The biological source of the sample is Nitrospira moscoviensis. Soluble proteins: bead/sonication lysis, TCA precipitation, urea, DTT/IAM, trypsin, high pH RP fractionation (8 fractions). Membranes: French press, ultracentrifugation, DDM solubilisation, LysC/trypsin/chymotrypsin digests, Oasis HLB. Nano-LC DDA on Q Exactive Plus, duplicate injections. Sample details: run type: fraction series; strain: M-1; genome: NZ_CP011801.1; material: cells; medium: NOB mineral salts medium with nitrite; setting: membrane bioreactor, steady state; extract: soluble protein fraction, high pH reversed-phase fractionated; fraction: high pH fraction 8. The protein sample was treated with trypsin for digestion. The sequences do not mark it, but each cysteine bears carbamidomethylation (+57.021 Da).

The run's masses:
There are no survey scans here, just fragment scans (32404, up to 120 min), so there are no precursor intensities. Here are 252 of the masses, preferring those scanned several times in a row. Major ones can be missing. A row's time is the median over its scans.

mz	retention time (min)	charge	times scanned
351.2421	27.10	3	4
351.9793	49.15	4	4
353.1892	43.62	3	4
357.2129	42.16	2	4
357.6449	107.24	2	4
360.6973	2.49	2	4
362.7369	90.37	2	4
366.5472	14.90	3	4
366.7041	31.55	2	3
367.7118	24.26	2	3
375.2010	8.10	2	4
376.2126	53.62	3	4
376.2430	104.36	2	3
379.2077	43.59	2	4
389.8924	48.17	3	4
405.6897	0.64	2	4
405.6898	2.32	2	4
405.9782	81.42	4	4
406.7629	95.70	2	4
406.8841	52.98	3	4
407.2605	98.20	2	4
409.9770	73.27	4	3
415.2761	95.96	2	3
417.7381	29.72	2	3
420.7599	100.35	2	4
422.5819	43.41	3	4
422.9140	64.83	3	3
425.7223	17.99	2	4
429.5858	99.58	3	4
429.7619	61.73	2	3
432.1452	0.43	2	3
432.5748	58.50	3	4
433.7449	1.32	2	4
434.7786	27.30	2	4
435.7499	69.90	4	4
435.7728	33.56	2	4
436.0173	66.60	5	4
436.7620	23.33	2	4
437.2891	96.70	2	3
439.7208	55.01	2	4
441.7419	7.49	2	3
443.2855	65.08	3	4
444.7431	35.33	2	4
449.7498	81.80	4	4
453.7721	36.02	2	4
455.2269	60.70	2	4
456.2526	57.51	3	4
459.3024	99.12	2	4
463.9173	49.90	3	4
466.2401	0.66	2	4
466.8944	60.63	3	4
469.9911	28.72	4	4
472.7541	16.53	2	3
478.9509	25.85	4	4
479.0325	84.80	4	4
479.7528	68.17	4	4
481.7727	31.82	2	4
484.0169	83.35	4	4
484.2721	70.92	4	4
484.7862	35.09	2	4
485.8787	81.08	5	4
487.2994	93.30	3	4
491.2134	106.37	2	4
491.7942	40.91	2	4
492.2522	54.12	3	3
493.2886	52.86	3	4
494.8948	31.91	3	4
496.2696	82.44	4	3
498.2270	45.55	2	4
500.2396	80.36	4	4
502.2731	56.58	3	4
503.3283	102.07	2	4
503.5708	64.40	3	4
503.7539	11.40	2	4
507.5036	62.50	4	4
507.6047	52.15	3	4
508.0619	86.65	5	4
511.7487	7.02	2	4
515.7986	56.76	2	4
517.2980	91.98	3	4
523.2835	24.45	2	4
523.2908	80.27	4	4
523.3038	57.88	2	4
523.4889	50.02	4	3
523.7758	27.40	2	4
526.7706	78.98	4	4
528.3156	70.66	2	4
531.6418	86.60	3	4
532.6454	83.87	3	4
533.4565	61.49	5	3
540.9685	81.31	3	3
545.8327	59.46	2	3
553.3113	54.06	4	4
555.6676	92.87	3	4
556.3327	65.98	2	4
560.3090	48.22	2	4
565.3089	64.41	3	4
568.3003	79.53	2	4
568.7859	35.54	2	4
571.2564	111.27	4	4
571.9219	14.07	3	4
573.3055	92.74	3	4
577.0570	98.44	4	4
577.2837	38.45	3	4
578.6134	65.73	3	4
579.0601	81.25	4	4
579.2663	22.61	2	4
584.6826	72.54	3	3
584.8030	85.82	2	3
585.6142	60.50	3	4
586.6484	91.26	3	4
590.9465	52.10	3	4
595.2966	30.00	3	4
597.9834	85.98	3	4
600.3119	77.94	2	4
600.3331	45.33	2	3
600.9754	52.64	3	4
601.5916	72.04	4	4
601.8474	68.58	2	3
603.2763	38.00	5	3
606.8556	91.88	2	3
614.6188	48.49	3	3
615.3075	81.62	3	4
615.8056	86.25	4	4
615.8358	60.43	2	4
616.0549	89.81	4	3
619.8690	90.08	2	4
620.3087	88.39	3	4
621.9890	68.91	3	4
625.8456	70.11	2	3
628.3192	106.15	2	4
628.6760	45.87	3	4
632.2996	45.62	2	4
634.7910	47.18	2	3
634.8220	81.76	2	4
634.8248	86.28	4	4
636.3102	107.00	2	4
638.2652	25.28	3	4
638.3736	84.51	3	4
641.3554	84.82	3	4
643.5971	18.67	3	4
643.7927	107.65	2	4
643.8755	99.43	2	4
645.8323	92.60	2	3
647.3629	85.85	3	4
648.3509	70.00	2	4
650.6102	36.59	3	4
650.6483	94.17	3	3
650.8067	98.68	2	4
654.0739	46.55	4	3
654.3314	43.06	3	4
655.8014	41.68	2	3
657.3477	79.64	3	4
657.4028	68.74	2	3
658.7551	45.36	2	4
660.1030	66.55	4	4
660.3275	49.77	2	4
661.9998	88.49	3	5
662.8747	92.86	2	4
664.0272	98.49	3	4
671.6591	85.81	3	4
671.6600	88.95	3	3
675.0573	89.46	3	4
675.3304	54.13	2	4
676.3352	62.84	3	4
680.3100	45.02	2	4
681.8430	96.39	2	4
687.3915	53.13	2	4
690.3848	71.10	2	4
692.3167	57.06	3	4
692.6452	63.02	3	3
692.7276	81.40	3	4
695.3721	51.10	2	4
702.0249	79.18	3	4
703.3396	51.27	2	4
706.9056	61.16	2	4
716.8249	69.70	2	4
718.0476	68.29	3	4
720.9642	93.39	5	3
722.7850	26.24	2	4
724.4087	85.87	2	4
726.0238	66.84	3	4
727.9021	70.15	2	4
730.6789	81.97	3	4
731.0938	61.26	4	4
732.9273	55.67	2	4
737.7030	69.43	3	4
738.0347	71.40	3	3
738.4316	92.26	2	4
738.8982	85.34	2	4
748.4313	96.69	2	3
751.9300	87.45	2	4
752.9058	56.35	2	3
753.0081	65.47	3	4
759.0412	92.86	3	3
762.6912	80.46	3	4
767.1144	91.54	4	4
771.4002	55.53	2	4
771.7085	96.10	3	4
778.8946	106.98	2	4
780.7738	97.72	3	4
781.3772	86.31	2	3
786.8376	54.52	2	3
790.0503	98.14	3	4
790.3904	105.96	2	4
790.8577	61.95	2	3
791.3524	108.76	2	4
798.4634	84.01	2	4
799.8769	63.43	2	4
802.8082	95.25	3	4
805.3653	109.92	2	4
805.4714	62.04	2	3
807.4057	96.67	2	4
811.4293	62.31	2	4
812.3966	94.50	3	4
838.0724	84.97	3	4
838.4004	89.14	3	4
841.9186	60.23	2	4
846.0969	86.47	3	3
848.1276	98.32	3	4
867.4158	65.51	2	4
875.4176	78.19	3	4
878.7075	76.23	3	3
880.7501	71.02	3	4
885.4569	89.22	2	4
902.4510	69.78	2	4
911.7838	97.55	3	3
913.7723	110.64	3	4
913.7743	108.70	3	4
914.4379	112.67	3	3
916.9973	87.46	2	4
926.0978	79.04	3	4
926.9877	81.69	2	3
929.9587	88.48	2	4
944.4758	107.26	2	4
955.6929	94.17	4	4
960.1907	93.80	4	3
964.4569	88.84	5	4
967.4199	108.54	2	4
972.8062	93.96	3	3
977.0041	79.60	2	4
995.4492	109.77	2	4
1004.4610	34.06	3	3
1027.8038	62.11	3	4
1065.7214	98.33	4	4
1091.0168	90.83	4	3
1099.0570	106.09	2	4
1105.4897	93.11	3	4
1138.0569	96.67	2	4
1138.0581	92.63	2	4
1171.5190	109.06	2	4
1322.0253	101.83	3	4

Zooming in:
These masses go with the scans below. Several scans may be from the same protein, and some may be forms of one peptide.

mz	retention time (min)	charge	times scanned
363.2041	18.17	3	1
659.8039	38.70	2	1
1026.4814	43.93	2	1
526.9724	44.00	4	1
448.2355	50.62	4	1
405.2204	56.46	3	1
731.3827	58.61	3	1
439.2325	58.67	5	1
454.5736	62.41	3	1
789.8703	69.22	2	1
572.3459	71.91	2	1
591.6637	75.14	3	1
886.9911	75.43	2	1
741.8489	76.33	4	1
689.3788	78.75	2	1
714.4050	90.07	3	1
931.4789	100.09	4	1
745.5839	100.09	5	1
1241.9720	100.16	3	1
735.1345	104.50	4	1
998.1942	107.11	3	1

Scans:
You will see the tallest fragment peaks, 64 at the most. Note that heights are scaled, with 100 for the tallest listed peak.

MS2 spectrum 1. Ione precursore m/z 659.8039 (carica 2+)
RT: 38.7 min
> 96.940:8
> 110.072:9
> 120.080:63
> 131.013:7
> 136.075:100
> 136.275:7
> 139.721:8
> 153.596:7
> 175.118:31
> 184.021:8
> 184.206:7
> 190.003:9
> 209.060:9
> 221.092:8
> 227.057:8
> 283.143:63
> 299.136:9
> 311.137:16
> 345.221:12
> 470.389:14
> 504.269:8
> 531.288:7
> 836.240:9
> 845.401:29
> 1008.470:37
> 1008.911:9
First choice: FYYGEQGEAVR
ID confidence: high, 99%
Explained peaks:
> 96.940:8 = none
> 110.072:9 = none
> 120.080:63 = F immonium
> 131.013:7 = none
> 136.075:100 = Y immonium
> 136.275:7 = none
> 139.721:8 = none
> 153.596:7 = none
> 175.118:31 = y1
> 184.021:8 = none
> 184.206:7 = none
> 190.003:9 = none
> 209.060:9 = none
> 221.092:8 = int YG
> 227.057:8 = none
> 283.143:63 = a2
> 299.136:9 = none
> 311.137:16 = b2
> 345.221:12 = y3
> 470.389:14 = none
> 504.269:8 = none
> 531.288:7 = y5
> 836.240:9 = none
> 845.401:29 = y8
> 1008.470:37 = y9
> 1008.911:9 = none

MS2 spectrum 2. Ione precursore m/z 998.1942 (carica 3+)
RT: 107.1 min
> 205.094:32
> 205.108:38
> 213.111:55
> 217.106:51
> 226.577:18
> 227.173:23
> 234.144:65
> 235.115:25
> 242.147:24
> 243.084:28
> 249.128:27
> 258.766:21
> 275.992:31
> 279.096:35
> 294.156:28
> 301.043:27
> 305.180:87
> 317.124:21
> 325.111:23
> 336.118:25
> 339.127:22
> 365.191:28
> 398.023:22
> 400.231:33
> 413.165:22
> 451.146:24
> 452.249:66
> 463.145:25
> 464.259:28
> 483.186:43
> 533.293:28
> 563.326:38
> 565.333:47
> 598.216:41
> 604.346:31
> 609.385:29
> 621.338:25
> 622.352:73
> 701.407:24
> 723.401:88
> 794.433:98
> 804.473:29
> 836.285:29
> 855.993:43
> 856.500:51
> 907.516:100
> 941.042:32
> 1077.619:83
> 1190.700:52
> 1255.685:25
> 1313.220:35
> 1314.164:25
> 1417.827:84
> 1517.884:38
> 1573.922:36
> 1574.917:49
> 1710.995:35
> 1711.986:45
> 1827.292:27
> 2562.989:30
First choice: FGYDDSLDVVGIHGVGGILGILATGLFASK via the M+1 peak
ID confidence: high, 99%
Explained peaks:
> 205.094:32 = b2
> 205.108:38 = none
> 213.111:55 = none
> 217.106:51 = none
> 226.577:18 = none
> 227.173:23 = int IL
> 234.144:65 = y2
> 235.115:25 = none
> 242.147:24 = none
> 243.084:28 = none
> 249.128:27 = none
> 258.766:21 = none
> 275.992:31 = none
> 279.096:35 = int YD
> 294.156:28 = int HGV
> 301.043:27 = none
> 305.180:87 = y3
> 317.124:21 = none
> 325.111:23 = none
> 336.118:25 = int GYD
> 339.127:22 = none
> 365.191:28 = int GIHG
> 398.023:22 = none
> 400.231:33 = none
> 413.165:22 = none
> 451.146:24 = int GYDD
> 452.249:66 = y4
> 463.145:25 = none
> 464.259:28 = none
> 483.186:43 = b4
> 533.293:28 = none
> 563.326:38 = none
> 565.333:47 = y5
> 598.216:41 = b5
> 604.346:31 = y6-H2O
> 609.385:29 = none
> 621.338:25 = none
> 622.352:73 = y6
> 701.407:24 = none
> 723.401:88 = y7
> 794.433:98 = y8
> 804.473:29 = none
> 836.285:29 = none
> 855.993:43 = y18++
> 856.500:51 = y18++ isotope
> 907.516:100 = y9
> 941.042:32 = y20++
> 1077.619:83 = y11
> 1190.700:52 = y12
> 1255.685:25 = none
> 1313.220:35 = none
> 1314.164:25 = none
> 1417.827:84 = y15
> 1517.884:38 = none
> 1573.922:36 = y17
> 1574.917:49 = y17 isotope
> 1710.995:35 = y18
> 1711.986:45 = y18 isotope
> 1827.292:27 = none
> 2562.989:30 = none

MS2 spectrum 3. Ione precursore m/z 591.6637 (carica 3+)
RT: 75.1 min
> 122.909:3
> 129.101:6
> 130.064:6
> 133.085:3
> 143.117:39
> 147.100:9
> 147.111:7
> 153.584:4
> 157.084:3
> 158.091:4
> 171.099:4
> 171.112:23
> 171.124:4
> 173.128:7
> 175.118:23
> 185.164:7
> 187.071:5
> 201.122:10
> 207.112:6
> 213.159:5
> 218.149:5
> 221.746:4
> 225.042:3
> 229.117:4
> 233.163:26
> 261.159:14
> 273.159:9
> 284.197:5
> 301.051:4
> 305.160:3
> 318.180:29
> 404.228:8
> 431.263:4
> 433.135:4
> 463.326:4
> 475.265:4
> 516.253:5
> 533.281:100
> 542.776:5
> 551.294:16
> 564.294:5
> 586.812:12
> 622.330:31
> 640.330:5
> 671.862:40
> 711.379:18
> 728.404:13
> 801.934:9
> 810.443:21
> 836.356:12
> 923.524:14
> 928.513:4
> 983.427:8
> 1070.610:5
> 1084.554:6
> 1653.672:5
First choice: GIFLVAAPSLRDPNFR
ID confidence: high, 99%
Explained peaks:
> 122.909:3 = none
> 129.101:6 = none
> 130.064:6 = none
> 133.085:3 = none
> 143.117:39 = a2
> 147.100:9 = none
> 147.111:7 = none
> 153.584:4 = none
> 157.084:3 = none
> 158.091:4 = y1-NH3
> 171.099:4 = none
> 171.112:23 = b2
> 171.124:4 = none
> 173.128:7 = int SL-CO
> 175.118:23 = y1
> 185.164:7 = int LV-CO
> 187.071:5 = none
> 201.122:10 = int SL
> 207.112:6 = none
> 213.159:5 = int LV
> 218.149:5 = none
> 221.746:4 = none
> 225.042:3 = none
> 229.117:4 = none
> 233.163:26 = int IF-CO
> 261.159:14 = int IF
> 273.159:9 = none
> 284.197:5 = int LVA
> 301.051:4 = none
> 305.160:3 = y2-NH3
> 318.180:29 = b3
> 404.228:8 = none
> 431.263:4 = b4
> 433.135:4 = none
> 463.326:4 = none
> 475.265:4 = none
> 516.253:5 = y4-NH3
> 533.281:100 = y4
> 542.776:5 = y9-NH3++
> 551.294:16 = y9++
> 564.294:5 = none
> 586.812:12 = y10++
> 622.330:31 = y11++
> 640.330:5 = none
> 671.862:40 = y12++
> 711.379:18 = none
> 728.404:13 = y13++
> 801.934:9 = y14++
> 810.443:21 = none
> 836.356:12 = none
> 923.524:14 = none
> 928.513:4 = none
> 983.427:8 = none
> 1070.610:5 = none
> 1084.554:6 = y9-NH3
> 1653.672:5 = none

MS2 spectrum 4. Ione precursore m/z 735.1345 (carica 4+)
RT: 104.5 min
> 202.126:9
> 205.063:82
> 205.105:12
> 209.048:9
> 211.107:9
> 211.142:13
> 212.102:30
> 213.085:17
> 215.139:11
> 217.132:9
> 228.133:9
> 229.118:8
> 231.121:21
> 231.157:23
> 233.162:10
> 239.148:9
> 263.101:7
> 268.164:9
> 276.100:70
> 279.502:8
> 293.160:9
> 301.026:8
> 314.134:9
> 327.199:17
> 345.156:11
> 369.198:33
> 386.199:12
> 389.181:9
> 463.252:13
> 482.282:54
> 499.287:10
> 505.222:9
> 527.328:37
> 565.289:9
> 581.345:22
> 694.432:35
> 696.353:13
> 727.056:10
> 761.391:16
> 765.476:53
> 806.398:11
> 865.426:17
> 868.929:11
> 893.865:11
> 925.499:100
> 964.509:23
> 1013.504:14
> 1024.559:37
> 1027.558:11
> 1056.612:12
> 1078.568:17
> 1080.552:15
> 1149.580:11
First choice: M(ox)GALDFAGGAVVHISSGAAALVCALVLGHR via the M+1 peak
ID confidence: fairly high, 90%
Explained peaks:
> 202.126:9 = none
> 205.063:82 = b2
> 205.105:12 = none
> 209.048:9 = none
> 211.107:9 = none
> 211.142:13 = none
> 212.102:30 = b3-CH4SO
> 213.085:17 = none
> 215.139:11 = none
> 217.132:9 = none
> 228.133:9 = int GAV
> 229.118:8 = int LD
> 231.121:21 = none
> 231.157:23 = none
> 233.162:10 = none
> 239.148:9 = none
> 263.101:7 = int DF
> 268.164:9 = none
> 276.100:70 = b3
> 279.502:8 = none
> 293.160:9 = none
> 301.026:8 = none
> 314.134:9 = none
> 327.199:17 = int GAVV
> 345.156:11 = int CAL
> 369.198:33 = y3
> 386.199:12 = none
> 389.181:9 = b4
> 463.252:13 = y8++
> 482.282:54 = y4
> 499.287:10 = none
> 505.222:9 = none
> 527.328:37 = none
> 565.289:9 = none
> 581.345:22 = y5
> 694.432:35 = y6
> 696.353:13 = none
> 727.056:10 = none
> 761.391:16 = none
> 765.476:53 = y7
> 806.398:11 = none
> 865.426:17 = none
> 868.929:11 = none
> 893.865:11 = none
> 925.499:100 = y8
> 964.509:23 = none
> 1013.504:14 = none
> 1024.559:37 = y9
> 1027.558:11 = none
> 1056.612:12 = none
> 1078.568:17 = none
> 1080.552:15 = none
> 1149.580:11 = none

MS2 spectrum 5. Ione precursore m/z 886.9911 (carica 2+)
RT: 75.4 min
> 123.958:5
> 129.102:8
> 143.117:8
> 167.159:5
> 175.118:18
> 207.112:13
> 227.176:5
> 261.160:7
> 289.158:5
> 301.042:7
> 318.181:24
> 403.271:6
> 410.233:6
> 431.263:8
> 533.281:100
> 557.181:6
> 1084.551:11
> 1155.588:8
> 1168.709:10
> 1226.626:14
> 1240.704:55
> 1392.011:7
Same neutral mass as scan 3, at another charge and at about the same time. The peaks in common include that scan's b3, b4, y1 and y4.
First choice: GIFLVAAPSLRDPNFR
ID confidence: fairly high, 90%
Explained peaks:
> 123.958:5 = none
> 129.102:8 = none
> 143.117:8 = a2
> 167.159:5 = none
> 175.118:18 = y1
> 207.112:13 = none
> 227.176:5 = none
> 261.160:7 = int IF
> 289.158:5 = none
> 301.042:7 = none
> 318.181:24 = b3
> 403.271:6 = a4
> 410.233:6 = none
> 431.263:8 = b4
> 533.281:100 = y4
> 557.181:6 = none
> 1084.551:11 = y9-NH3
> 1155.588:8 = y10-NH3
> 1168.709:10 = none
> 1226.626:14 = y11-NH3
> 1240.704:55 = b12
> 1392.011:7 = none

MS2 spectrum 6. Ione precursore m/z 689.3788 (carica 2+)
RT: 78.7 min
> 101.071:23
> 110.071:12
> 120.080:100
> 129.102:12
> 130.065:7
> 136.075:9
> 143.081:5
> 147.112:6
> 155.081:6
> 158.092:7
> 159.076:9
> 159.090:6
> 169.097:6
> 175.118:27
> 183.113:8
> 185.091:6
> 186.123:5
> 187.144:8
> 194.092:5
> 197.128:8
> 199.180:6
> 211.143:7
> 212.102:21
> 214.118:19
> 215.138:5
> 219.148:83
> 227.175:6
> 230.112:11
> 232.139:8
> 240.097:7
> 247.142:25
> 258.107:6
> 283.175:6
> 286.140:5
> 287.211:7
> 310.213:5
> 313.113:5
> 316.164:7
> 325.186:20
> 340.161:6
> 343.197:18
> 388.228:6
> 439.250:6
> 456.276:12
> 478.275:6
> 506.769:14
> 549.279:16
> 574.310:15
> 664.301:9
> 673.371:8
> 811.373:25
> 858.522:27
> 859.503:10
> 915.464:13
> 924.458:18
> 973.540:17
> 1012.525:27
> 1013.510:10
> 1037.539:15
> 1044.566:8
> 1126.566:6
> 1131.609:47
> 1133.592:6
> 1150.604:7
First choice: FVSADGLPIFVGR
ID confidence: high, 99%
Explained peaks:
> 101.071:23 = none
> 110.071:12 = none
> 120.080:100 = F immonium
> 129.102:12 = none
> 130.065:7 = none
> 136.075:9 = none
> 143.081:5 = none
> 147.112:6 = none
> 155.081:6 = none
> 158.092:7 = y1-NH3
> 159.076:9 = int SA
> 159.090:6 = none
> 169.097:6 = none
> 175.118:27 = y1
> 183.113:8 = none
> 185.091:6 = none
> 186.123:5 = none
> 187.144:8 = none
> 194.092:5 = none
> 197.128:8 = none
> 199.180:6 = none
> 211.143:7 = int LP
> 212.102:21 = none
> 214.118:19 = none
> 215.138:5 = none
> 219.148:83 = a2
> 227.175:6 = none
> 230.112:11 = none
> 232.139:8 = y2
> 240.097:7 = none
> 247.142:25 = b2
> 258.107:6 = none
> 283.175:6 = none
> 286.140:5 = int DGL
> 287.211:7 = none
> 310.213:5 = none
> 313.113:5 = none
> 316.164:7 = b3-H2O
> 325.186:20 = none
> 340.161:6 = none
> 343.197:18 = none
> 388.228:6 = none
> 439.250:6 = none
> 456.276:12 = none
> 478.275:6 = y4
> 506.769:14 = none
> 549.279:16 = none
> 574.310:15 = none
> 664.301:9 = none
> 673.371:8 = none
> 811.373:25 = none
> 858.522:27 = y8
> 859.503:10 = none
> 915.464:13 = none
> 924.458:18 = none
> 973.540:17 = y9
> 1012.525:27 = none
> 1013.510:10 = none
> 1037.539:15 = none
> 1044.566:8 = none
> 1126.566:6 = none
> 1131.609:47 = y11
> 1133.592:6 = none
> 1150.604:7 = none

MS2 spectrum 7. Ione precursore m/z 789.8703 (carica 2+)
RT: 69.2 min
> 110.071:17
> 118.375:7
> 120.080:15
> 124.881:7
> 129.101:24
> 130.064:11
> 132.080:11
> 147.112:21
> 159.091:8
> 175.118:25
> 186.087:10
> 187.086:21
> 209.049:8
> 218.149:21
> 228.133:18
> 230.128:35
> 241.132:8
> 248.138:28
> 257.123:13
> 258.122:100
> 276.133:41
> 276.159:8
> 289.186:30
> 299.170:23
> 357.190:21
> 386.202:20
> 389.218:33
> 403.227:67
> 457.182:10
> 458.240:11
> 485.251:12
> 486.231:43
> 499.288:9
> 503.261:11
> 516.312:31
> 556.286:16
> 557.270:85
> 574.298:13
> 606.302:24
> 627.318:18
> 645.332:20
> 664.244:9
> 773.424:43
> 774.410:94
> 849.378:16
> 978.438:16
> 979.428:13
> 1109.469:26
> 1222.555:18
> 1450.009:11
First choice: AWVLMEQDSNMVR
ID confidence: high, 99%
Explained peaks:
> 110.071:17 = none
> 118.375:7 = none
> 120.080:15 = none
> 124.881:7 = none
> 129.101:24 = none
> 130.064:11 = none
> 132.080:11 = none
> 147.112:21 = none
> 159.091:8 = W immonium
> 175.118:25 = y1
> 186.087:10 = none
> 187.086:21 = none
> 209.049:8 = none
> 218.149:21 = none
> 228.133:18 = none
> 230.128:35 = a2
> 241.132:8 = none
> 248.138:28 = none
> 257.123:13 = none
> 258.122:100 = b2
> 276.133:41 = none
> 276.159:8 = none
> 289.186:30 = none
> 299.170:23 = none
> 357.190:21 = b3
> 386.202:20 = none
> 389.218:33 = none
> 403.227:67 = none
> 457.182:10 = none
> 458.240:11 = none
> 485.251:12 = none
> 486.231:43 = none
> 499.288:9 = none
> 503.261:11 = none
> 516.312:31 = none
> 556.286:16 = none
> 557.270:85 = none
> 574.298:13 = none
> 606.302:24 = y5
> 627.318:18 = none
> 645.332:20 = none
> 664.244:9 = none
> 773.424:43 = none
> 774.410:94 = none
> 849.378:16 = y7
> 978.438:16 = y8
> 979.428:13 = none
> 1109.469:26 = y9
> 1222.555:18 = y10
> 1450.009:11 = none

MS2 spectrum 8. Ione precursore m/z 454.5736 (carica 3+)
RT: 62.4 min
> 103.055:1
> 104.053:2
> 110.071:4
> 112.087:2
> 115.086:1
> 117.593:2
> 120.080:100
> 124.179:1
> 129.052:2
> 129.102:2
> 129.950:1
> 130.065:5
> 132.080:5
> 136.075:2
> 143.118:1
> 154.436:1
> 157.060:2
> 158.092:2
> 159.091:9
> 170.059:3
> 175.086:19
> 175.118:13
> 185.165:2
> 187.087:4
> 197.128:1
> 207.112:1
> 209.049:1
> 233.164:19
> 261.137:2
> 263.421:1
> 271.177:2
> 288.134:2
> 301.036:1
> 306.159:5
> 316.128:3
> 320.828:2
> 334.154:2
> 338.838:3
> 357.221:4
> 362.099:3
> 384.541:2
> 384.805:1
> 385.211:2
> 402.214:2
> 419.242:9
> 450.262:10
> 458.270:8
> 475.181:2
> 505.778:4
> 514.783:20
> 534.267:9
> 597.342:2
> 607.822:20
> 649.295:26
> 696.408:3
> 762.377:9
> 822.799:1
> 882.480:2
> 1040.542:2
First choice: FWEWVRPVSR
ID confidence: high, 99%
Explained peaks:
> 103.055:1 = none
> 104.053:2 = none
> 110.071:4 = none
> 112.087:2 = R-NH3 immonium
> 115.086:1 = none
> 117.593:2 = none
> 120.080:100 = F immonium
> 124.179:1 = none
> 129.052:2 = none
> 129.102:2 = none
> 129.950:1 = none
> 130.065:5 = none
> 132.080:5 = none
> 136.075:2 = none
> 143.118:1 = none
> 154.436:1 = none
> 157.060:2 = none
> 158.092:2 = y1-NH3
> 159.091:9 = W immonium
> 170.059:3 = none
> 175.086:19 = none
> 175.118:13 = y1
> 185.165:2 = none
> 187.087:4 = none
> 197.128:1 = int PV
> 207.112:1 = none
> 209.049:1 = none
> 233.164:19 = none
> 261.137:2 = none
> 263.421:1 = none
> 271.177:2 = none
> 288.134:2 = int WE-CO
> 301.036:1 = none
> 306.159:5 = a2
> 316.128:3 = int WE
> 320.828:2 = none
> 334.154:2 = b2
> 338.838:3 = none
> 357.221:4 = y6++
> 362.099:3 = none
> 384.541:2 = none
> 384.805:1 = none
> 385.211:2 = none
> 402.214:2 = none
> 419.242:9 = none
> 450.262:10 = y7++
> 458.270:8 = y4
> 475.181:2 = none
> 505.778:4 = y8-H2O++
> 514.783:20 = y8++
> 534.267:9 = none
> 597.342:2 = y5-NH3
> 607.822:20 = y9++
> 649.295:26 = none
> 696.408:3 = y6-NH3
> 762.377:9 = none
> 822.799:1 = none
> 882.480:2 = none
> 1040.542:2 = none
Likely co-fragmented peptide: FLDDMLR, 2+, precursor 455.23. Ions: y3 419.242, y4 534.267, y5 649.295, y6 762.377

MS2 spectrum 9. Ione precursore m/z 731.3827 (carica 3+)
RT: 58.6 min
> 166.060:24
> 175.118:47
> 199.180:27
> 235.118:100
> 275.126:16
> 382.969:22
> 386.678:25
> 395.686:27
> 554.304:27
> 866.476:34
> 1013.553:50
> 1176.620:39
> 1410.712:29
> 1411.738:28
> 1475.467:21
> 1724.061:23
First choice: LLPHSAYPHYFLAQIHER
ID confidence: fairly high, 90%
Explained peaks:
> 166.060:24 = none
> 175.118:47 = y1
> 199.180:27 = a2
> 235.118:100 = int PH
> 275.126:16 = none
> 382.969:22 = none
> 386.678:25 = none
> 395.686:27 = none
> 554.304:27 = y4
> 866.476:34 = y7
> 1013.553:50 = y8
> 1176.620:39 = y9
> 1410.712:29 = y11
> 1411.738:28 = none
> 1475.467:21 = none
> 1724.061:23 = none

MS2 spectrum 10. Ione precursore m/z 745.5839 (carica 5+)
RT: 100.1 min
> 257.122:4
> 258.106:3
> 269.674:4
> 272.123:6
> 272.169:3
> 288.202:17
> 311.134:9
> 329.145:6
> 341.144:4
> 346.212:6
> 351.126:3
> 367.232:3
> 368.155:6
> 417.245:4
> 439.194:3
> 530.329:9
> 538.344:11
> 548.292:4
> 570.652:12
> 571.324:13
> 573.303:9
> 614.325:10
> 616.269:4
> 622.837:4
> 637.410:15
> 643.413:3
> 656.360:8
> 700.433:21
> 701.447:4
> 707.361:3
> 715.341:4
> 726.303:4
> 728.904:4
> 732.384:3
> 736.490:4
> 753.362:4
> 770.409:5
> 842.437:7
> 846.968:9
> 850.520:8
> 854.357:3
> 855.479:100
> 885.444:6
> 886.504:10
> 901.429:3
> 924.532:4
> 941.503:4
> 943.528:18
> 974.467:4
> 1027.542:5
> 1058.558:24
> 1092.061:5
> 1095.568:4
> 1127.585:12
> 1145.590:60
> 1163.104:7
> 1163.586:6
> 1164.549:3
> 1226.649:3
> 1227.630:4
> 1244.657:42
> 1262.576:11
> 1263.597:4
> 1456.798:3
First choice: LLAEASAWVAEQQAAEQTDPRPYFAQNVVHLLR via the M+2 peak
ID confidence: medium, 65%
Other possibilities: LLAEASAWVAEQQ(deam)AAEQTDPRPYFAQNVVHLLR via the M+1 peak, very low, 20%
The extra dalton could be deamidation or an isotope peak.
Explained peaks for the leading candidate:
> 257.122:4 = int QQ
> 258.106:3 = int EQ
> 269.674:4 = y4++
> 272.123:6 = int AEA
> 272.169:3 = none
> 288.202:17 = y2
> 311.134:9 = int AEQ-H2O
> 329.145:6 = int AEQ
> 341.144:4 = none
> 346.212:6 = none
> 351.126:3 = none
> 367.232:3 = none
> 368.155:6 = none
> 417.245:4 = y7-NH3++
> 439.194:3 = none
> 530.329:9 = none
> 538.344:11 = y4
> 548.292:4 = none
> 570.652:12 = y14+++
> 571.324:13 = none
> 573.303:9 = none
> 614.325:10 = none
> 616.269:4 = none
> 622.837:4 = none
> 637.410:15 = y5
> 643.413:3 = none
> 656.360:8 = b7
> 700.433:21 = none
> 701.447:4 = none
> 707.361:3 = none
> 715.341:4 = none
> 726.303:4 = none
> 728.904:4 = y12++
> 732.384:3 = int PRPYFA
> 736.490:4 = y6
> 753.362:4 = none
> 770.409:5 = none
> 842.437:7 = b8
> 846.968:9 = y14-NH3++
> 850.520:8 = y7
> 854.357:3 = none
> 855.479:100 = y14++
> 885.444:6 = none
> 886.504:10 = none
> 901.429:3 = none
> 924.532:4 = none
> 941.503:4 = b9
> 943.528:18 = none
> 974.467:4 = none
> 1027.542:5 = y17++
> 1058.558:24 = none
> 1092.061:5 = y18++
> 1095.568:4 = none
> 1127.585:12 = y19++
> 1145.590:60 = none
> 1163.104:7 = y20++
> 1163.586:6 = none
> 1164.549:3 = none
> 1226.649:3 = none
> 1227.630:4 = none
> 1244.657:42 = none
> 1262.576:11 = none
> 1263.597:4 = b23++
> 1456.798:3 = y12

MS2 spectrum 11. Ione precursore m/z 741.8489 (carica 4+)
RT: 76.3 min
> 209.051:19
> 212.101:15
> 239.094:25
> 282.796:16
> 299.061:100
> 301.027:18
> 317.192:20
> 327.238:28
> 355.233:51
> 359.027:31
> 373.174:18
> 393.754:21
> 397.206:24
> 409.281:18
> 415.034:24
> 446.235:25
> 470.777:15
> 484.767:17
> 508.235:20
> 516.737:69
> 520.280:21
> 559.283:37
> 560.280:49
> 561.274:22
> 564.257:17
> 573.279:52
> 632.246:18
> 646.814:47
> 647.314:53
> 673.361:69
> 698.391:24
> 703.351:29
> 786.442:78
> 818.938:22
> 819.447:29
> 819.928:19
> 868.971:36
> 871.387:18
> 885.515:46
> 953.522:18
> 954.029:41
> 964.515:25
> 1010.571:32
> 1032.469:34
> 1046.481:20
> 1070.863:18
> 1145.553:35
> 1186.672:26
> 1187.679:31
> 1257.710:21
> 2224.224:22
First choice: DNGHAHLVMGLFLAQSGQSEQSMQSYK via the M+1 peak
ID confidence: fairly high, 90%
Explained peaks:
> 209.051:19 = none
> 212.101:15 = none
> 239.094:25 = b5-H2O++
> 282.796:16 = none
> 299.061:100 = none
> 301.027:18 = none
> 317.192:20 = none
> 327.238:28 = none
> 355.233:51 = none
> 359.027:31 = none
> 373.174:18 = b7++
> 393.754:21 = none
> 397.206:24 = y3
> 409.281:18 = none
> 415.034:24 = none
> 446.235:25 = none
> 470.777:15 = none
> 484.767:17 = none
> 508.235:20 = y4-NH3
> 516.737:69 = b10++
> 520.280:21 = none
> 559.283:37 = none
> 560.280:49 = none
> 561.274:22 = none
> 564.257:17 = none
> 573.279:52 = b11++
> 632.246:18 = b6
> 646.814:47 = b12++
> 647.314:53 = b12++ isotope
> 673.361:69 = none
> 698.391:24 = none
> 703.351:29 = b13++
> 786.442:78 = none
> 818.938:22 = none
> 819.447:29 = none
> 819.928:19 = none
> 868.971:36 = none
> 871.387:18 = y7
> 885.515:46 = none
> 953.522:18 = none
> 954.029:41 = none
> 964.515:25 = none
> 1010.571:32 = none
> 1032.469:34 = b10
> 1046.481:20 = none
> 1070.863:18 = none
> 1145.553:35 = b11
> 1186.672:26 = none
> 1187.679:31 = none
> 1257.710:21 = none
> 2224.224:22 = none

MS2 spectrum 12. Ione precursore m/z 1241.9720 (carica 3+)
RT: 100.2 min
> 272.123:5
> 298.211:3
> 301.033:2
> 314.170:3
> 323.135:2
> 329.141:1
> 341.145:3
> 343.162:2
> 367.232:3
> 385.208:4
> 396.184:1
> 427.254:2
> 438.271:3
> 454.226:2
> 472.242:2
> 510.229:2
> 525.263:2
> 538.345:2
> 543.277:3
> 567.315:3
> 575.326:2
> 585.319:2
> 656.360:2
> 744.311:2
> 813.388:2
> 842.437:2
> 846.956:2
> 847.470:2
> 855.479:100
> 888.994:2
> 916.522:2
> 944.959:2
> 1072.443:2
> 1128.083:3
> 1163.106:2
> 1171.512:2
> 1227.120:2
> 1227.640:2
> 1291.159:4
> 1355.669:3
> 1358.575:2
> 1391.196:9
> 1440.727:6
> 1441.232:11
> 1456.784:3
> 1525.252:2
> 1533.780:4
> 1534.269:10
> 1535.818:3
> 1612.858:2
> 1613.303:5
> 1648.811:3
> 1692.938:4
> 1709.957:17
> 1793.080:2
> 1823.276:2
First choice: LLAEASAWVAEQQAAEQTDPRPYFAQNVVHLLR via the M+2 peak
ID confidence: fairly high, 90%
Explained peaks:
> 272.123:5 = int AEA
> 298.211:3 = b3
> 301.033:2 = none
> 314.170:3 = int LAE
> 323.135:2 = none
> 329.141:1 = none
> 341.145:3 = none
> 343.162:2 = none
> 367.232:3 = none
> 385.208:4 = int LAEA
> 396.184:1 = none
> 427.254:2 = b4
> 438.271:3 = none
> 454.226:2 = none
> 472.242:2 = none
> 510.229:2 = int YFAQ
> 525.263:2 = none
> 538.345:2 = y4
> 543.277:3 = none
> 567.315:3 = b6-H2O
> 575.326:2 = none
> 585.319:2 = b6
> 656.360:2 = b7
> 744.311:2 = none
> 813.388:2 = none
> 842.437:2 = b8
> 846.956:2 = y14-NH3++
> 847.470:2 = none
> 855.479:100 = y14++
> 888.994:2 = none
> 916.522:2 = none
> 944.959:2 = none
> 1072.443:2 = none
> 1128.083:3 = none
> 1163.106:2 = y20++
> 1171.512:2 = none
> 1227.120:2 = y21++
> 1227.640:2 = none
> 1291.159:4 = y22++
> 1355.669:3 = y23++
> 1358.575:2 = none
> 1391.196:9 = y24++
> 1440.727:6 = y25++
> 1441.232:11 = y25++ isotope
> 1456.784:3 = y12
> 1525.252:2 = y26-NH3++
> 1533.780:4 = y26++
> 1534.269:10 = b28-H2O++
> 1535.818:3 = none
> 1612.858:2 = none
> 1613.303:5 = none
> 1648.811:3 = none
> 1692.938:4 = y14-NH3
> 1709.957:17 = y14
> 1793.080:2 = none
> 1823.276:2 = none

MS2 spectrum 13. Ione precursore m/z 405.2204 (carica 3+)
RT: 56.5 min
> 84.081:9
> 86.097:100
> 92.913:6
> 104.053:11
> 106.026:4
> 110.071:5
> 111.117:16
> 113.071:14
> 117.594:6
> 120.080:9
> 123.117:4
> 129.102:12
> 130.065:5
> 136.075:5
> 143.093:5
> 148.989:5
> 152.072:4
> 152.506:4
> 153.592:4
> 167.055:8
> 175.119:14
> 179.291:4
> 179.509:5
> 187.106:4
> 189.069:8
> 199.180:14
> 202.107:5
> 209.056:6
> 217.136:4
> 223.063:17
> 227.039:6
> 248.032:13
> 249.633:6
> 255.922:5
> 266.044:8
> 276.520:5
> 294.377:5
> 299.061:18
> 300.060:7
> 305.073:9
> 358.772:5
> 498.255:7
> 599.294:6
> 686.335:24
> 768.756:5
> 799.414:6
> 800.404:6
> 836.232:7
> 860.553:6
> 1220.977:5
First choice: LLGMISTHWR
ID confidence: high, 99%
Explained peaks:
> 84.081:9 = none
> 86.097:100 = L/I immonium
> 92.913:6 = none
> 104.053:11 = M immonium
> 106.026:4 = none
> 110.071:5 = H immonium
> 111.117:16 = none
> 113.071:14 = none
> 117.594:6 = none
> 120.080:9 = none
> 123.117:4 = none
> 129.102:12 = none
> 130.065:5 = none
> 136.075:5 = none
> 143.093:5 = none
> 148.989:5 = none
> 152.072:4 = none
> 152.506:4 = none
> 153.592:4 = none
> 167.055:8 = none
> 175.119:14 = y1
> 179.291:4 = none
> 179.509:5 = none
> 187.106:4 = none
> 189.069:8 = int GM
> 199.180:14 = a2
> 202.107:5 = none
> 209.056:6 = none
> 217.136:4 = none
> 223.063:17 = none
> 227.039:6 = none
> 248.032:13 = none
> 249.633:6 = y3++
> 255.922:5 = none
> 266.044:8 = none
> 276.520:5 = none
> 294.377:5 = none
> 299.061:18 = none
> 300.060:7 = none
> 305.073:9 = none
> 358.772:5 = none
> 498.255:7 = y3
> 599.294:6 = y4
> 686.335:24 = y5
> 768.756:5 = none
> 799.414:6 = y6
> 800.404:6 = none
> 836.232:7 = none
> 860.553:6 = none
> 1220.977:5 = none

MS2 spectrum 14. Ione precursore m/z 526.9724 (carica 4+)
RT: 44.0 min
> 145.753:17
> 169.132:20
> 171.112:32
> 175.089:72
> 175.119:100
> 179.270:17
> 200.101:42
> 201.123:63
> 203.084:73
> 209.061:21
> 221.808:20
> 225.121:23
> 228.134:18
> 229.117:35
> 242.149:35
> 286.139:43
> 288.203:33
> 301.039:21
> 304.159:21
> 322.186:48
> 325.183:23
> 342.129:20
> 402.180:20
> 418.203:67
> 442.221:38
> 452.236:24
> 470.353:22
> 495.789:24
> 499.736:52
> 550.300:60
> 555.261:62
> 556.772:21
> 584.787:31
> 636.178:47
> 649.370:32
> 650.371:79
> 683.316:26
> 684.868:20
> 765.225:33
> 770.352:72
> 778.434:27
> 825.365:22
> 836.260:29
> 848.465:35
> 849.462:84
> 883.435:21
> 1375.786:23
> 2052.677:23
First choice: IQPDEEATGLDLSQHNER + an iron(III) ion in place of three protons (+52.911 Da) (site open)
ID confidence: fairly high, 90%
Explained peaks:
> 145.753:17 = none
> 169.132:20 = none
> 171.112:32 = none
> 175.089:72 = none
> 175.119:100 = y1
> 179.270:17 = none
> 200.101:42 = none
> 201.123:63 = none
> 203.084:73 = none
> 209.061:21 = none
> 221.808:20 = none
> 225.121:23 = b2-NH3
> 228.134:18 = none
> 229.117:35 = none
> 242.149:35 = b2
> 286.139:43 = int GLD
> 288.203:33 = none
> 301.039:21 = none
> 304.159:21 = y2
> 322.186:48 = none
> 325.183:23 = none
> 342.129:20 = none
> 402.180:20 = none
> 418.203:67 = y3
> 442.221:38 = y7++
> 452.236:24 = none
> 470.353:22 = none
> 495.789:24 = none
> 499.736:52 = y8++
> 550.300:60 = none
> 555.261:62 = y4
> 556.772:21 = none
> 584.787:31 = y10++
> 636.178:47 = b5
> 649.370:32 = none
> 650.371:79 = none
> 683.316:26 = y5
> 684.868:20 = none
> 765.225:33 = b6
> 770.352:72 = y6
> 778.434:27 = none
> 825.365:22 = none
> 836.260:29 = b7
> 848.465:35 = none
> 849.462:84 = none
> 883.435:21 = y7
> 1375.786:23 = none
> 2052.677:23 = none

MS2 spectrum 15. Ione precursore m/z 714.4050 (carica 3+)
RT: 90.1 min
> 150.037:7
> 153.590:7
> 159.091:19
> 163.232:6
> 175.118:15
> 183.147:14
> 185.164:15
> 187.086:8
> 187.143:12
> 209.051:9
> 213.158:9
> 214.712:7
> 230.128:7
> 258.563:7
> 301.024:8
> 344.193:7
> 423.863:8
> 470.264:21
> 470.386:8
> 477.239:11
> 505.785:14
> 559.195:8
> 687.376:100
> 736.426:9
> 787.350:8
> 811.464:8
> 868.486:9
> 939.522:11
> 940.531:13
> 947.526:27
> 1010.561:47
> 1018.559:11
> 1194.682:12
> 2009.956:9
First choice: AVIREEGIAALAFIPLTSGGR
ID confidence: fairly high, 90%
Explained peaks:
> 150.037:7 = none
> 153.590:7 = none
> 159.091:19 = none
> 163.232:6 = none
> 175.118:15 = y1
> 183.147:14 = none
> 185.164:15 = int VI-CO
> 187.086:8 = none
> 187.143:12 = none
> 209.051:9 = none
> 213.158:9 = int VI
> 214.712:7 = none
> 230.128:7 = none
> 258.563:7 = none
> 301.024:8 = none
> 344.193:7 = y7++
> 423.863:8 = none
> 470.264:21 = b9++
> 470.386:8 = none
> 477.239:11 = y5
> 505.785:14 = b10++
> 559.195:8 = none
> 687.376:100 = y7
> 736.426:9 = none
> 787.350:8 = none
> 811.464:8 = none
> 868.486:9 = b8
> 939.522:11 = b9
> 940.531:13 = b9 isotope
> 947.526:27 = y9
> 1010.561:47 = b10
> 1018.559:11 = y10
> 1194.682:12 = b12
> 2009.956:9 = none

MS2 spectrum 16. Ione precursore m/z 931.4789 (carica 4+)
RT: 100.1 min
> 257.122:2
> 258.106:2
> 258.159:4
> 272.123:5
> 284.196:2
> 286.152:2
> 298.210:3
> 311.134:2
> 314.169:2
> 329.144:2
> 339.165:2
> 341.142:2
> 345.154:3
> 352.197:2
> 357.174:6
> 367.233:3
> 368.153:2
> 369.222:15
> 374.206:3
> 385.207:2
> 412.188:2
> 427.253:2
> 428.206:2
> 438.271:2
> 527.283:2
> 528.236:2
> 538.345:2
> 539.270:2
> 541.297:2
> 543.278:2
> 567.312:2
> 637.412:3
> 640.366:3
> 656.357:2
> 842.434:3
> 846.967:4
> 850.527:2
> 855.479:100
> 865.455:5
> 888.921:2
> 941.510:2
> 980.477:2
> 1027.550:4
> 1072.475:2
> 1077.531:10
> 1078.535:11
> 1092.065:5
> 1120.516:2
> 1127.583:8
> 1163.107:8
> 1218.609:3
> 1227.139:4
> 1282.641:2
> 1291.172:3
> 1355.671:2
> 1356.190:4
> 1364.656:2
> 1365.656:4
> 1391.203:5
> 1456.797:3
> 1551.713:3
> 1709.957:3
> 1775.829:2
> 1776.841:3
First choice: LLAEASAWVAEQQAAEQTDPRPYFAQNVVHLLR via the M+1 peak
ID confidence: high, 99%
Explained peaks:
> 257.122:2 = int QQ
> 258.106:2 = int EQ
> 258.159:4 = int WV-CO
> 272.123:5 = int AEA
> 284.196:2 = none
> 286.152:2 = int WV
> 298.210:3 = b3
> 311.134:2 = int AEQ-H2O
> 314.169:2 = int LAE
> 329.144:2 = int AEQ
> 339.165:2 = none
> 341.142:2 = none
> 345.154:3 = int SAW
> 352.197:2 = none
> 357.174:6 = none
> 367.233:3 = none
> 368.153:2 = none
> 369.222:15 = none
> 374.206:3 = none
> 385.207:2 = int LAEA
> 412.188:2 = none
> 427.253:2 = b4
> 428.206:2 = none
> 438.271:2 = none
> 527.283:2 = none
> 528.236:2 = none
> 538.345:2 = y4
> 539.270:2 = none
> 541.297:2 = none
> 543.278:2 = none
> 567.312:2 = b6-H2O
> 637.412:3 = y5
> 640.366:3 = none
> 656.357:2 = b7
> 842.434:3 = b8
> 846.967:4 = y14-NH3++
> 850.527:2 = y7
> 855.479:100 = y14++
> 865.455:5 = none
> 888.921:2 = none
> 941.510:2 = b9
> 980.477:2 = none
> 1027.550:4 = y17++
> 1072.475:2 = none
> 1077.531:10 = none
> 1078.535:11 = none
> 1092.065:5 = y18++
> 1120.516:2 = none
> 1127.583:8 = y19++
> 1163.107:8 = y20++
> 1218.609:3 = y21-NH3++
> 1227.139:4 = y21++
> 1282.641:2 = y22-NH3++
> 1291.172:3 = y22++
> 1355.671:2 = y23++
> 1356.190:4 = none
> 1364.656:2 = none
> 1365.656:4 = none
> 1391.203:5 = y24++
> 1456.797:3 = y12
> 1551.713:3 = none
> 1709.957:3 = y14
> 1775.829:2 = none
> 1776.841:3 = none

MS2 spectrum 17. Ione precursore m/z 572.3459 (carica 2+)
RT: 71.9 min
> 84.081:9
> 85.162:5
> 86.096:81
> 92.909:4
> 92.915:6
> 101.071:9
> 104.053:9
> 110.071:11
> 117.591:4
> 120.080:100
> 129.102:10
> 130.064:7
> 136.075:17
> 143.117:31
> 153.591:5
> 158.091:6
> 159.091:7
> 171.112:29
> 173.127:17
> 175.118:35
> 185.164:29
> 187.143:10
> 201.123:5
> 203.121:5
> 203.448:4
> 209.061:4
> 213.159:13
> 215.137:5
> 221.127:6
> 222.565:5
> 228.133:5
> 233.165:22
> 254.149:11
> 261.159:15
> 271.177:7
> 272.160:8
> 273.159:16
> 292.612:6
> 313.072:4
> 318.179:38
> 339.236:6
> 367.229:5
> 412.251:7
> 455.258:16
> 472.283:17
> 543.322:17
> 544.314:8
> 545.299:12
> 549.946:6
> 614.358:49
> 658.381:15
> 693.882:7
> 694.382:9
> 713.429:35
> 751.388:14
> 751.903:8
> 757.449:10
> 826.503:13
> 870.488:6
Relative to scan 3, the neutral mass is about 629.29 Da lighter. Shared peaks include that scan's b2, b3 and y1.
First choice: GIFLVAAPSLR
ID confidence: high, 99%
Explained peaks:
> 84.081:9 = none
> 85.162:5 = none
> 86.096:81 = L/I immonium
> 92.909:4 = none
> 92.915:6 = none
> 101.071:9 = none
> 104.053:9 = none
> 110.071:11 = none
> 117.591:4 = none
> 120.080:100 = F immonium
> 129.102:10 = none
> 130.064:7 = none
> 136.075:17 = none
> 143.117:31 = a2
> 153.591:5 = none
> 158.091:6 = y1-NH3
> 159.091:7 = none
> 171.112:29 = b2
> 173.127:17 = int SL-CO
> 175.118:35 = y1
> 185.164:29 = int LV-CO
> 187.143:10 = none
> 201.123:5 = int SL
> 203.121:5 = none
> 203.448:4 = none
> 209.061:4 = none
> 213.159:13 = int LV
> 215.137:5 = none
> 221.127:6 = none
> 222.565:5 = none
> 228.133:5 = none
> 233.165:22 = int IF-CO
> 254.149:11 = none
> 261.159:15 = int IF
> 271.177:7 = y2-NH3
> 272.160:8 = none
> 273.159:16 = none
> 292.612:6 = none
> 313.072:4 = none
> 318.179:38 = b3
> 339.236:6 = none
> 367.229:5 = none
> 412.251:7 = none
> 455.258:16 = y4-NH3
> 472.283:17 = y4
> 543.322:17 = y5
> 544.314:8 = none
> 545.299:12 = none
> 549.946:6 = none
> 614.358:49 = y6
> 658.381:15 = none
> 693.882:7 = none
> 694.382:9 = none
> 713.429:35 = y7
> 751.388:14 = none
> 751.903:8 = none
> 757.449:10 = none
> 826.503:13 = y8
> 870.488:6 = none

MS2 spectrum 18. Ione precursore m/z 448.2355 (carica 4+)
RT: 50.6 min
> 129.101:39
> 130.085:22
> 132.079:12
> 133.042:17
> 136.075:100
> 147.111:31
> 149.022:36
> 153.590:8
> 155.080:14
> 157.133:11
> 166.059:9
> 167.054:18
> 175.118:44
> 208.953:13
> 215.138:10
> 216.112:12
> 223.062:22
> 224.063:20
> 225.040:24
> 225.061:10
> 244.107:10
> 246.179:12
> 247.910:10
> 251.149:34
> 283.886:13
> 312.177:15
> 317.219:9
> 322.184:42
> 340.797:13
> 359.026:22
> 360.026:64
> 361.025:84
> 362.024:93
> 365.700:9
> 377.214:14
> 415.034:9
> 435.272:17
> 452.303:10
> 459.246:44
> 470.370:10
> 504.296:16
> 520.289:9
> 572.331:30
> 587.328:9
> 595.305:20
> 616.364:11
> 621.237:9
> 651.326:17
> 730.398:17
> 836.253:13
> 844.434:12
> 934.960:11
First choice: IHALCLEAEHDIAAVK
ID confidence: high, 99%
Explained peaks:
> 129.101:39 = y1-H2O
> 130.085:22 = y1-NH3
> 132.079:12 = none
> 133.042:17 = C(cam) immonium
> 136.075:100 = none
> 147.111:31 = y1
> 149.022:36 = none
> 153.590:8 = none
> 155.080:14 = none
> 157.133:11 = none
> 166.059:9 = none
> 167.054:18 = none
> 175.118:44 = none
> 208.953:13 = none
> 215.138:10 = none
> 216.112:12 = none
> 223.062:22 = none
> 224.063:20 = none
> 225.040:24 = none
> 225.061:10 = none
> 244.107:10 = none
> 246.179:12 = y2
> 247.910:10 = none
> 251.149:34 = b2
> 283.886:13 = none
> 312.177:15 = none
> 317.219:9 = y3
> 322.184:42 = b3
> 340.797:13 = none
> 359.026:22 = none
> 360.026:64 = none
> 361.025:84 = none
> 362.024:93 = none
> 365.700:9 = none
> 377.214:14 = y7++
> 415.034:9 = none
> 435.272:17 = b4
> 452.303:10 = none
> 459.246:44 = none
> 470.370:10 = none
> 504.296:16 = none
> 520.289:9 = none
> 572.331:30 = none
> 587.328:9 = none
> 595.305:20 = b5
> 616.364:11 = y6
> 621.237:9 = none
> 651.326:17 = none
> 730.398:17 = none
> 836.253:13 = none
> 844.434:12 = none
> 934.960:11 = none
Likely co-fragmented peptide: EGFYNGTIFHR, 3+, precursor 447.55. Ions: y1 175.118, y2 312.177, y3 459.246, y4 572.331, y6 730.398, y7 844.434

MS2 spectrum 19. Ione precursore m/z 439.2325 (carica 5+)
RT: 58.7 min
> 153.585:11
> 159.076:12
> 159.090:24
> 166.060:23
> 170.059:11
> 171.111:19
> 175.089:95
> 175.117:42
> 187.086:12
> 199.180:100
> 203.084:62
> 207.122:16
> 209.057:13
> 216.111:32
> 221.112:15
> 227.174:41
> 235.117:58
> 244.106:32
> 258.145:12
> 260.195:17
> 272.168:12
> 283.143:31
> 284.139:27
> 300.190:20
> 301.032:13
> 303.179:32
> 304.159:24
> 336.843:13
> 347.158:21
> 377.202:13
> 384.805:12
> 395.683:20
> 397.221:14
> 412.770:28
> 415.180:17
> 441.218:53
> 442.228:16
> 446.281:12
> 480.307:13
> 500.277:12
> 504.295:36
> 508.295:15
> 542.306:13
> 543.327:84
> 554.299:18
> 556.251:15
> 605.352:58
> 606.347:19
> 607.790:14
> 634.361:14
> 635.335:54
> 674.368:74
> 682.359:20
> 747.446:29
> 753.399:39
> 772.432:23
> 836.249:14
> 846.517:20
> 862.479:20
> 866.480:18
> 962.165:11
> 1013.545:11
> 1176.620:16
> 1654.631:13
The same neutral mass as scan 9, at another charge and at about the same time. The peaks in common include that scan's y1, y4, y7, y8 and y9.
First choice: LLPHSAYPHYFLAQIHER
ID confidence: high, 99%
Explained peaks:
> 153.585:11 = none
> 159.076:12 = none
> 159.090:24 = none
> 166.060:23 = none
> 170.059:11 = none
> 171.111:19 = none
> 175.089:95 = none
> 175.117:42 = y1
> 187.086:12 = none
> 199.180:100 = a2
> 203.084:62 = none
> 207.122:16 = none
> 209.057:13 = none
> 216.111:32 = none
> 221.112:15 = y3++
> 227.174:41 = b2
> 235.117:58 = none
> 244.106:32 = none
> 258.145:12 = none
> 260.195:17 = none
> 272.168:12 = none
> 283.143:31 = none
> 284.139:27 = none
> 300.190:20 = none
> 301.032:13 = none
> 303.179:32 = none
> 304.159:24 = y2
> 336.843:13 = none
> 347.158:21 = none
> 377.202:13 = y6++
> 384.805:12 = none
> 395.683:20 = none
> 397.221:14 = none
> 412.770:28 = none
> 415.180:17 = none
> 441.218:53 = y3
> 442.228:16 = none
> 446.281:12 = none
> 480.307:13 = none
> 500.277:12 = none
> 504.295:36 = none
> 508.295:15 = none
> 542.306:13 = none
> 543.327:84 = none
> 554.299:18 = y4
> 556.251:15 = int PHSAY
> 605.352:58 = none
> 606.347:19 = none
> 607.790:14 = none
> 634.361:14 = none
> 635.335:54 = none
> 674.368:74 = none
> 682.359:20 = y5
> 747.446:29 = none
> 753.399:39 = y6
> 772.432:23 = none
> 836.249:14 = none
> 846.517:20 = none
> 862.479:20 = none
> 866.480:18 = y7
> 962.165:11 = none
> 1013.545:11 = y8
> 1176.620:16 = y9
> 1654.631:13 = none

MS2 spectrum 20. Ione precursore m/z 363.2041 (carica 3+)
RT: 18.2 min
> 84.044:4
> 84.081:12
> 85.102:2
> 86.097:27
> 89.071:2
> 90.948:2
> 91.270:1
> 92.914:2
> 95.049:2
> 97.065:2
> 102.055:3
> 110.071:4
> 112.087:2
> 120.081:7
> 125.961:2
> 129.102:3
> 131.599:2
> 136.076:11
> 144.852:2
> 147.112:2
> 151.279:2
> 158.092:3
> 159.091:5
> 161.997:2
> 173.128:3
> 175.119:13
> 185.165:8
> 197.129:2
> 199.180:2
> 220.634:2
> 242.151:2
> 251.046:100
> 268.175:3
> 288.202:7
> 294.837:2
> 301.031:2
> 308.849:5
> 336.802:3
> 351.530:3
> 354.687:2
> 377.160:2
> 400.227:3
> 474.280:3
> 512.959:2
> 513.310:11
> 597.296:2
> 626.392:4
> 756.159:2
First choice: KRAEEWLR
ID confidence: low, 60%
Explained peaks:
> 84.044:4 = E-H2O immonium
> 84.081:12 = K-NH3 immonium
> 85.102:2 = none
> 86.097:27 = L/I immonium
> 89.071:2 = none
> 90.948:2 = none
> 91.270:1 = none
> 92.914:2 = none
> 95.049:2 = none
> 97.065:2 = none
> 102.055:3 = E immonium
> 110.071:4 = none
> 112.087:2 = R-NH3 immonium
> 120.081:7 = none
> 125.961:2 = none
> 129.102:3 = none
> 131.599:2 = none
> 136.076:11 = none
> 144.852:2 = none
> 147.112:2 = none
> 151.279:2 = none
> 158.092:3 = y1-NH3
> 159.091:5 = W immonium
> 161.997:2 = none
> 173.128:3 = none
> 175.119:13 = y1
> 185.165:8 = none
> 197.129:2 = none
> 199.180:2 = none
> 220.634:2 = none
> 242.151:2 = none
> 251.046:100 = none
> 268.175:3 = b2-NH3
> 288.202:7 = y2
> 294.837:2 = none
> 301.031:2 = none
> 308.849:5 = none
> 336.802:3 = none
> 351.530:3 = none
> 354.687:2 = none
> 377.160:2 = none
> 400.227:3 = none
> 474.280:3 = y3
> 512.959:2 = none
> 513.310:11 = none
> 597.296:2 = b5-NH3
> 626.392:4 = none
> 756.159:2 = none

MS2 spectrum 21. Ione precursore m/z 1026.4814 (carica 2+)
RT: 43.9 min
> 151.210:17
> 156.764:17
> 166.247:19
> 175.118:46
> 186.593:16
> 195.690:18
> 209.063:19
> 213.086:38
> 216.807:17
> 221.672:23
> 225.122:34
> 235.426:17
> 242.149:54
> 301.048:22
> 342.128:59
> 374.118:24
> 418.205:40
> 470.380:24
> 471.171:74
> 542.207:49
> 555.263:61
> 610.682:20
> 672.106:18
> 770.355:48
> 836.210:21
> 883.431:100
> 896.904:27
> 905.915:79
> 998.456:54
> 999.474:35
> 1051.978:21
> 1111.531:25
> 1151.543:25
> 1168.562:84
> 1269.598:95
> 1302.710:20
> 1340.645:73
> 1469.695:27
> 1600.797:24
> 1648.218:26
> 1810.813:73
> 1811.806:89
Relative to scan 14, the neutral mass is about 52.91 Da lighter. Shared peaks include scan 14's b2, y1, y3, y4, y6 and y7.
First choice: IQPDEEATGLDLSQHNER
ID confidence: high, 99%
Explained peaks:
> 151.210:17 = none
> 156.764:17 = none
> 166.247:19 = none
> 175.118:46 = y1
> 186.593:16 = none
> 195.690:18 = none
> 209.063:19 = none
> 213.086:38 = int PD
> 216.807:17 = none
> 221.672:23 = none
> 225.122:34 = b2-NH3
> 235.426:17 = none
> 242.149:54 = b2
> 301.048:22 = none
> 342.128:59 = int PDE
> 374.118:24 = int DEE
> 418.205:40 = y3
> 470.380:24 = none
> 471.171:74 = int PDEE
> 542.207:49 = int PDEEA
> 555.263:61 = y4
> 610.682:20 = none
> 672.106:18 = none
> 770.355:48 = y6
> 836.210:21 = none
> 883.431:100 = y7
> 896.904:27 = y16-H2O++
> 905.915:79 = y16++
> 998.456:54 = y8
> 999.474:35 = none
> 1051.978:21 = none
> 1111.531:25 = y9
> 1151.543:25 = y10-NH3
> 1168.562:84 = y10
> 1269.598:95 = y11
> 1302.710:20 = none
> 1340.645:73 = y12
> 1469.695:27 = y13
> 1600.797:24 = none
> 1648.218:26 = none
> 1810.813:73 = y16
> 1811.806:89 = y16 isotope

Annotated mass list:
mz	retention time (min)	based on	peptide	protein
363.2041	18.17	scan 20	KRAEEWLR (uncertain)	histidine kinase (A0A0K2GFN3), if the peptide is right
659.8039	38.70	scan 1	FYYGEQGEAVR	histidine kinase (A0A0K2GFN3)
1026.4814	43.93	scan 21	IQPDEEATGLDLSQHNER	amtB
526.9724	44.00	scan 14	IQPDEEATGLDLSQHNER + an iron(III) ion in place of three protons (+52.911 Da) (site open)	amtB
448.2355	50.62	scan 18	IHALCLEAEHDIAAVK	Uncharacterized protein (A0A0K2GK44)
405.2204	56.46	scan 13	LLGMISTHWR	histidine kinase (A0A0K2GFN3)
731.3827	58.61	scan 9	LLPHSAYPHYFLAQIHER	Uncharacterized protein (A0A0K2GK44)
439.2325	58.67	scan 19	LLPHSAYPHYFLAQIHER	Uncharacterized protein (A0A0K2GK44)
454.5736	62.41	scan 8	FWEWVRPVSR	histidine kinase (A0A0K2GFN3)
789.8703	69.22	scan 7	AWVLMEQDSNMVR	histidine kinase (A0A0K2GFN3)
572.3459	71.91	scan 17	GIFLVAAPSLR	UPF0301 protein NITMOv2_3594 (A0A0K2GGC1)
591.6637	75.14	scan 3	GIFLVAAPSLRDPNFR	UPF0301 protein NITMOv2_3594 (A0A0K2GGC1)
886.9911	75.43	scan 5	GIFLVAAPSLRDPNFR	UPF0301 protein NITMOv2_3594 (A0A0K2GGC1)
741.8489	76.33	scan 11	DNGHAHLVMGLFLAQSGQSEQSMQSYK via the M+1 peak	Uncharacterized protein (A0A0K2GK44)
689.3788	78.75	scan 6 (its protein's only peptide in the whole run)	FVSADGLPIFVGR	NFACT RNA-binding domain-containing protein (A0A0K2GGU2) (rests on one peptide)
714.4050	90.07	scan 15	AVIREEGIAALAFIPLTSGGR	histidine kinase (A0A0K2GFN3)
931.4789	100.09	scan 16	LLAEASAWVAEQQAAEQTDPRPYFAQNVVHLLR via the M+1 peak	Uncharacterized protein (A0A0K2GK44)
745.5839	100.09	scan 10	LLAEASAWVAEQQAAEQTDPRPYFAQNVVHLLR via the M+2 peak (uncertain)	Uncharacterized protein (A0A0K2GK44)
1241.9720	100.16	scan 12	LLAEASAWVAEQQAAEQTDPRPYFAQNVVHLLR via the M+2 peak	Uncharacterized protein (A0A0K2GK44)
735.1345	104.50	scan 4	M(ox)GALDFAGGAVVHISSGAAALVCALVLGHR via the M+1 peak	amtB
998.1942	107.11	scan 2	FGYDDSLDVVGIHGVGGILGILATGLFASK via the M+1 peak	amtB

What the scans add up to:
- Scans 1, 7, 8, 13 and 15: 5 peptides of histidine kinase (NITMOv2_3271, A0A0K2GFN3). These scans cover residues 548-568, 688-697, 750-759, 1019-1029 and 1381-1393 of its 1622 residues. Scan 20 may belong here too.
- Scans 2, 4, 14 and 21: 3 peptides of Ammonium transporter (amtB, A0A0K2G9S7). These scans cover residues 192-221, 341-370 and 421-438 of its 441 residues.
- Scans 3, 5 and 17: 2 peptides of UPF0301 protein NITMOv2_3594 (NITMOv2_3594, A0A0K2GGC1). These scans cover residues 8-23 of its 186 residues.
- Scans 9, 10, 11, 12, 16, 18 and 19: 4 peptides of Uncharacterized protein (NITMOv2_4861, A0A0K2GK44). These scans cover residues 26-58, 67-82, 94-120 and 125-142 of its 351 residues.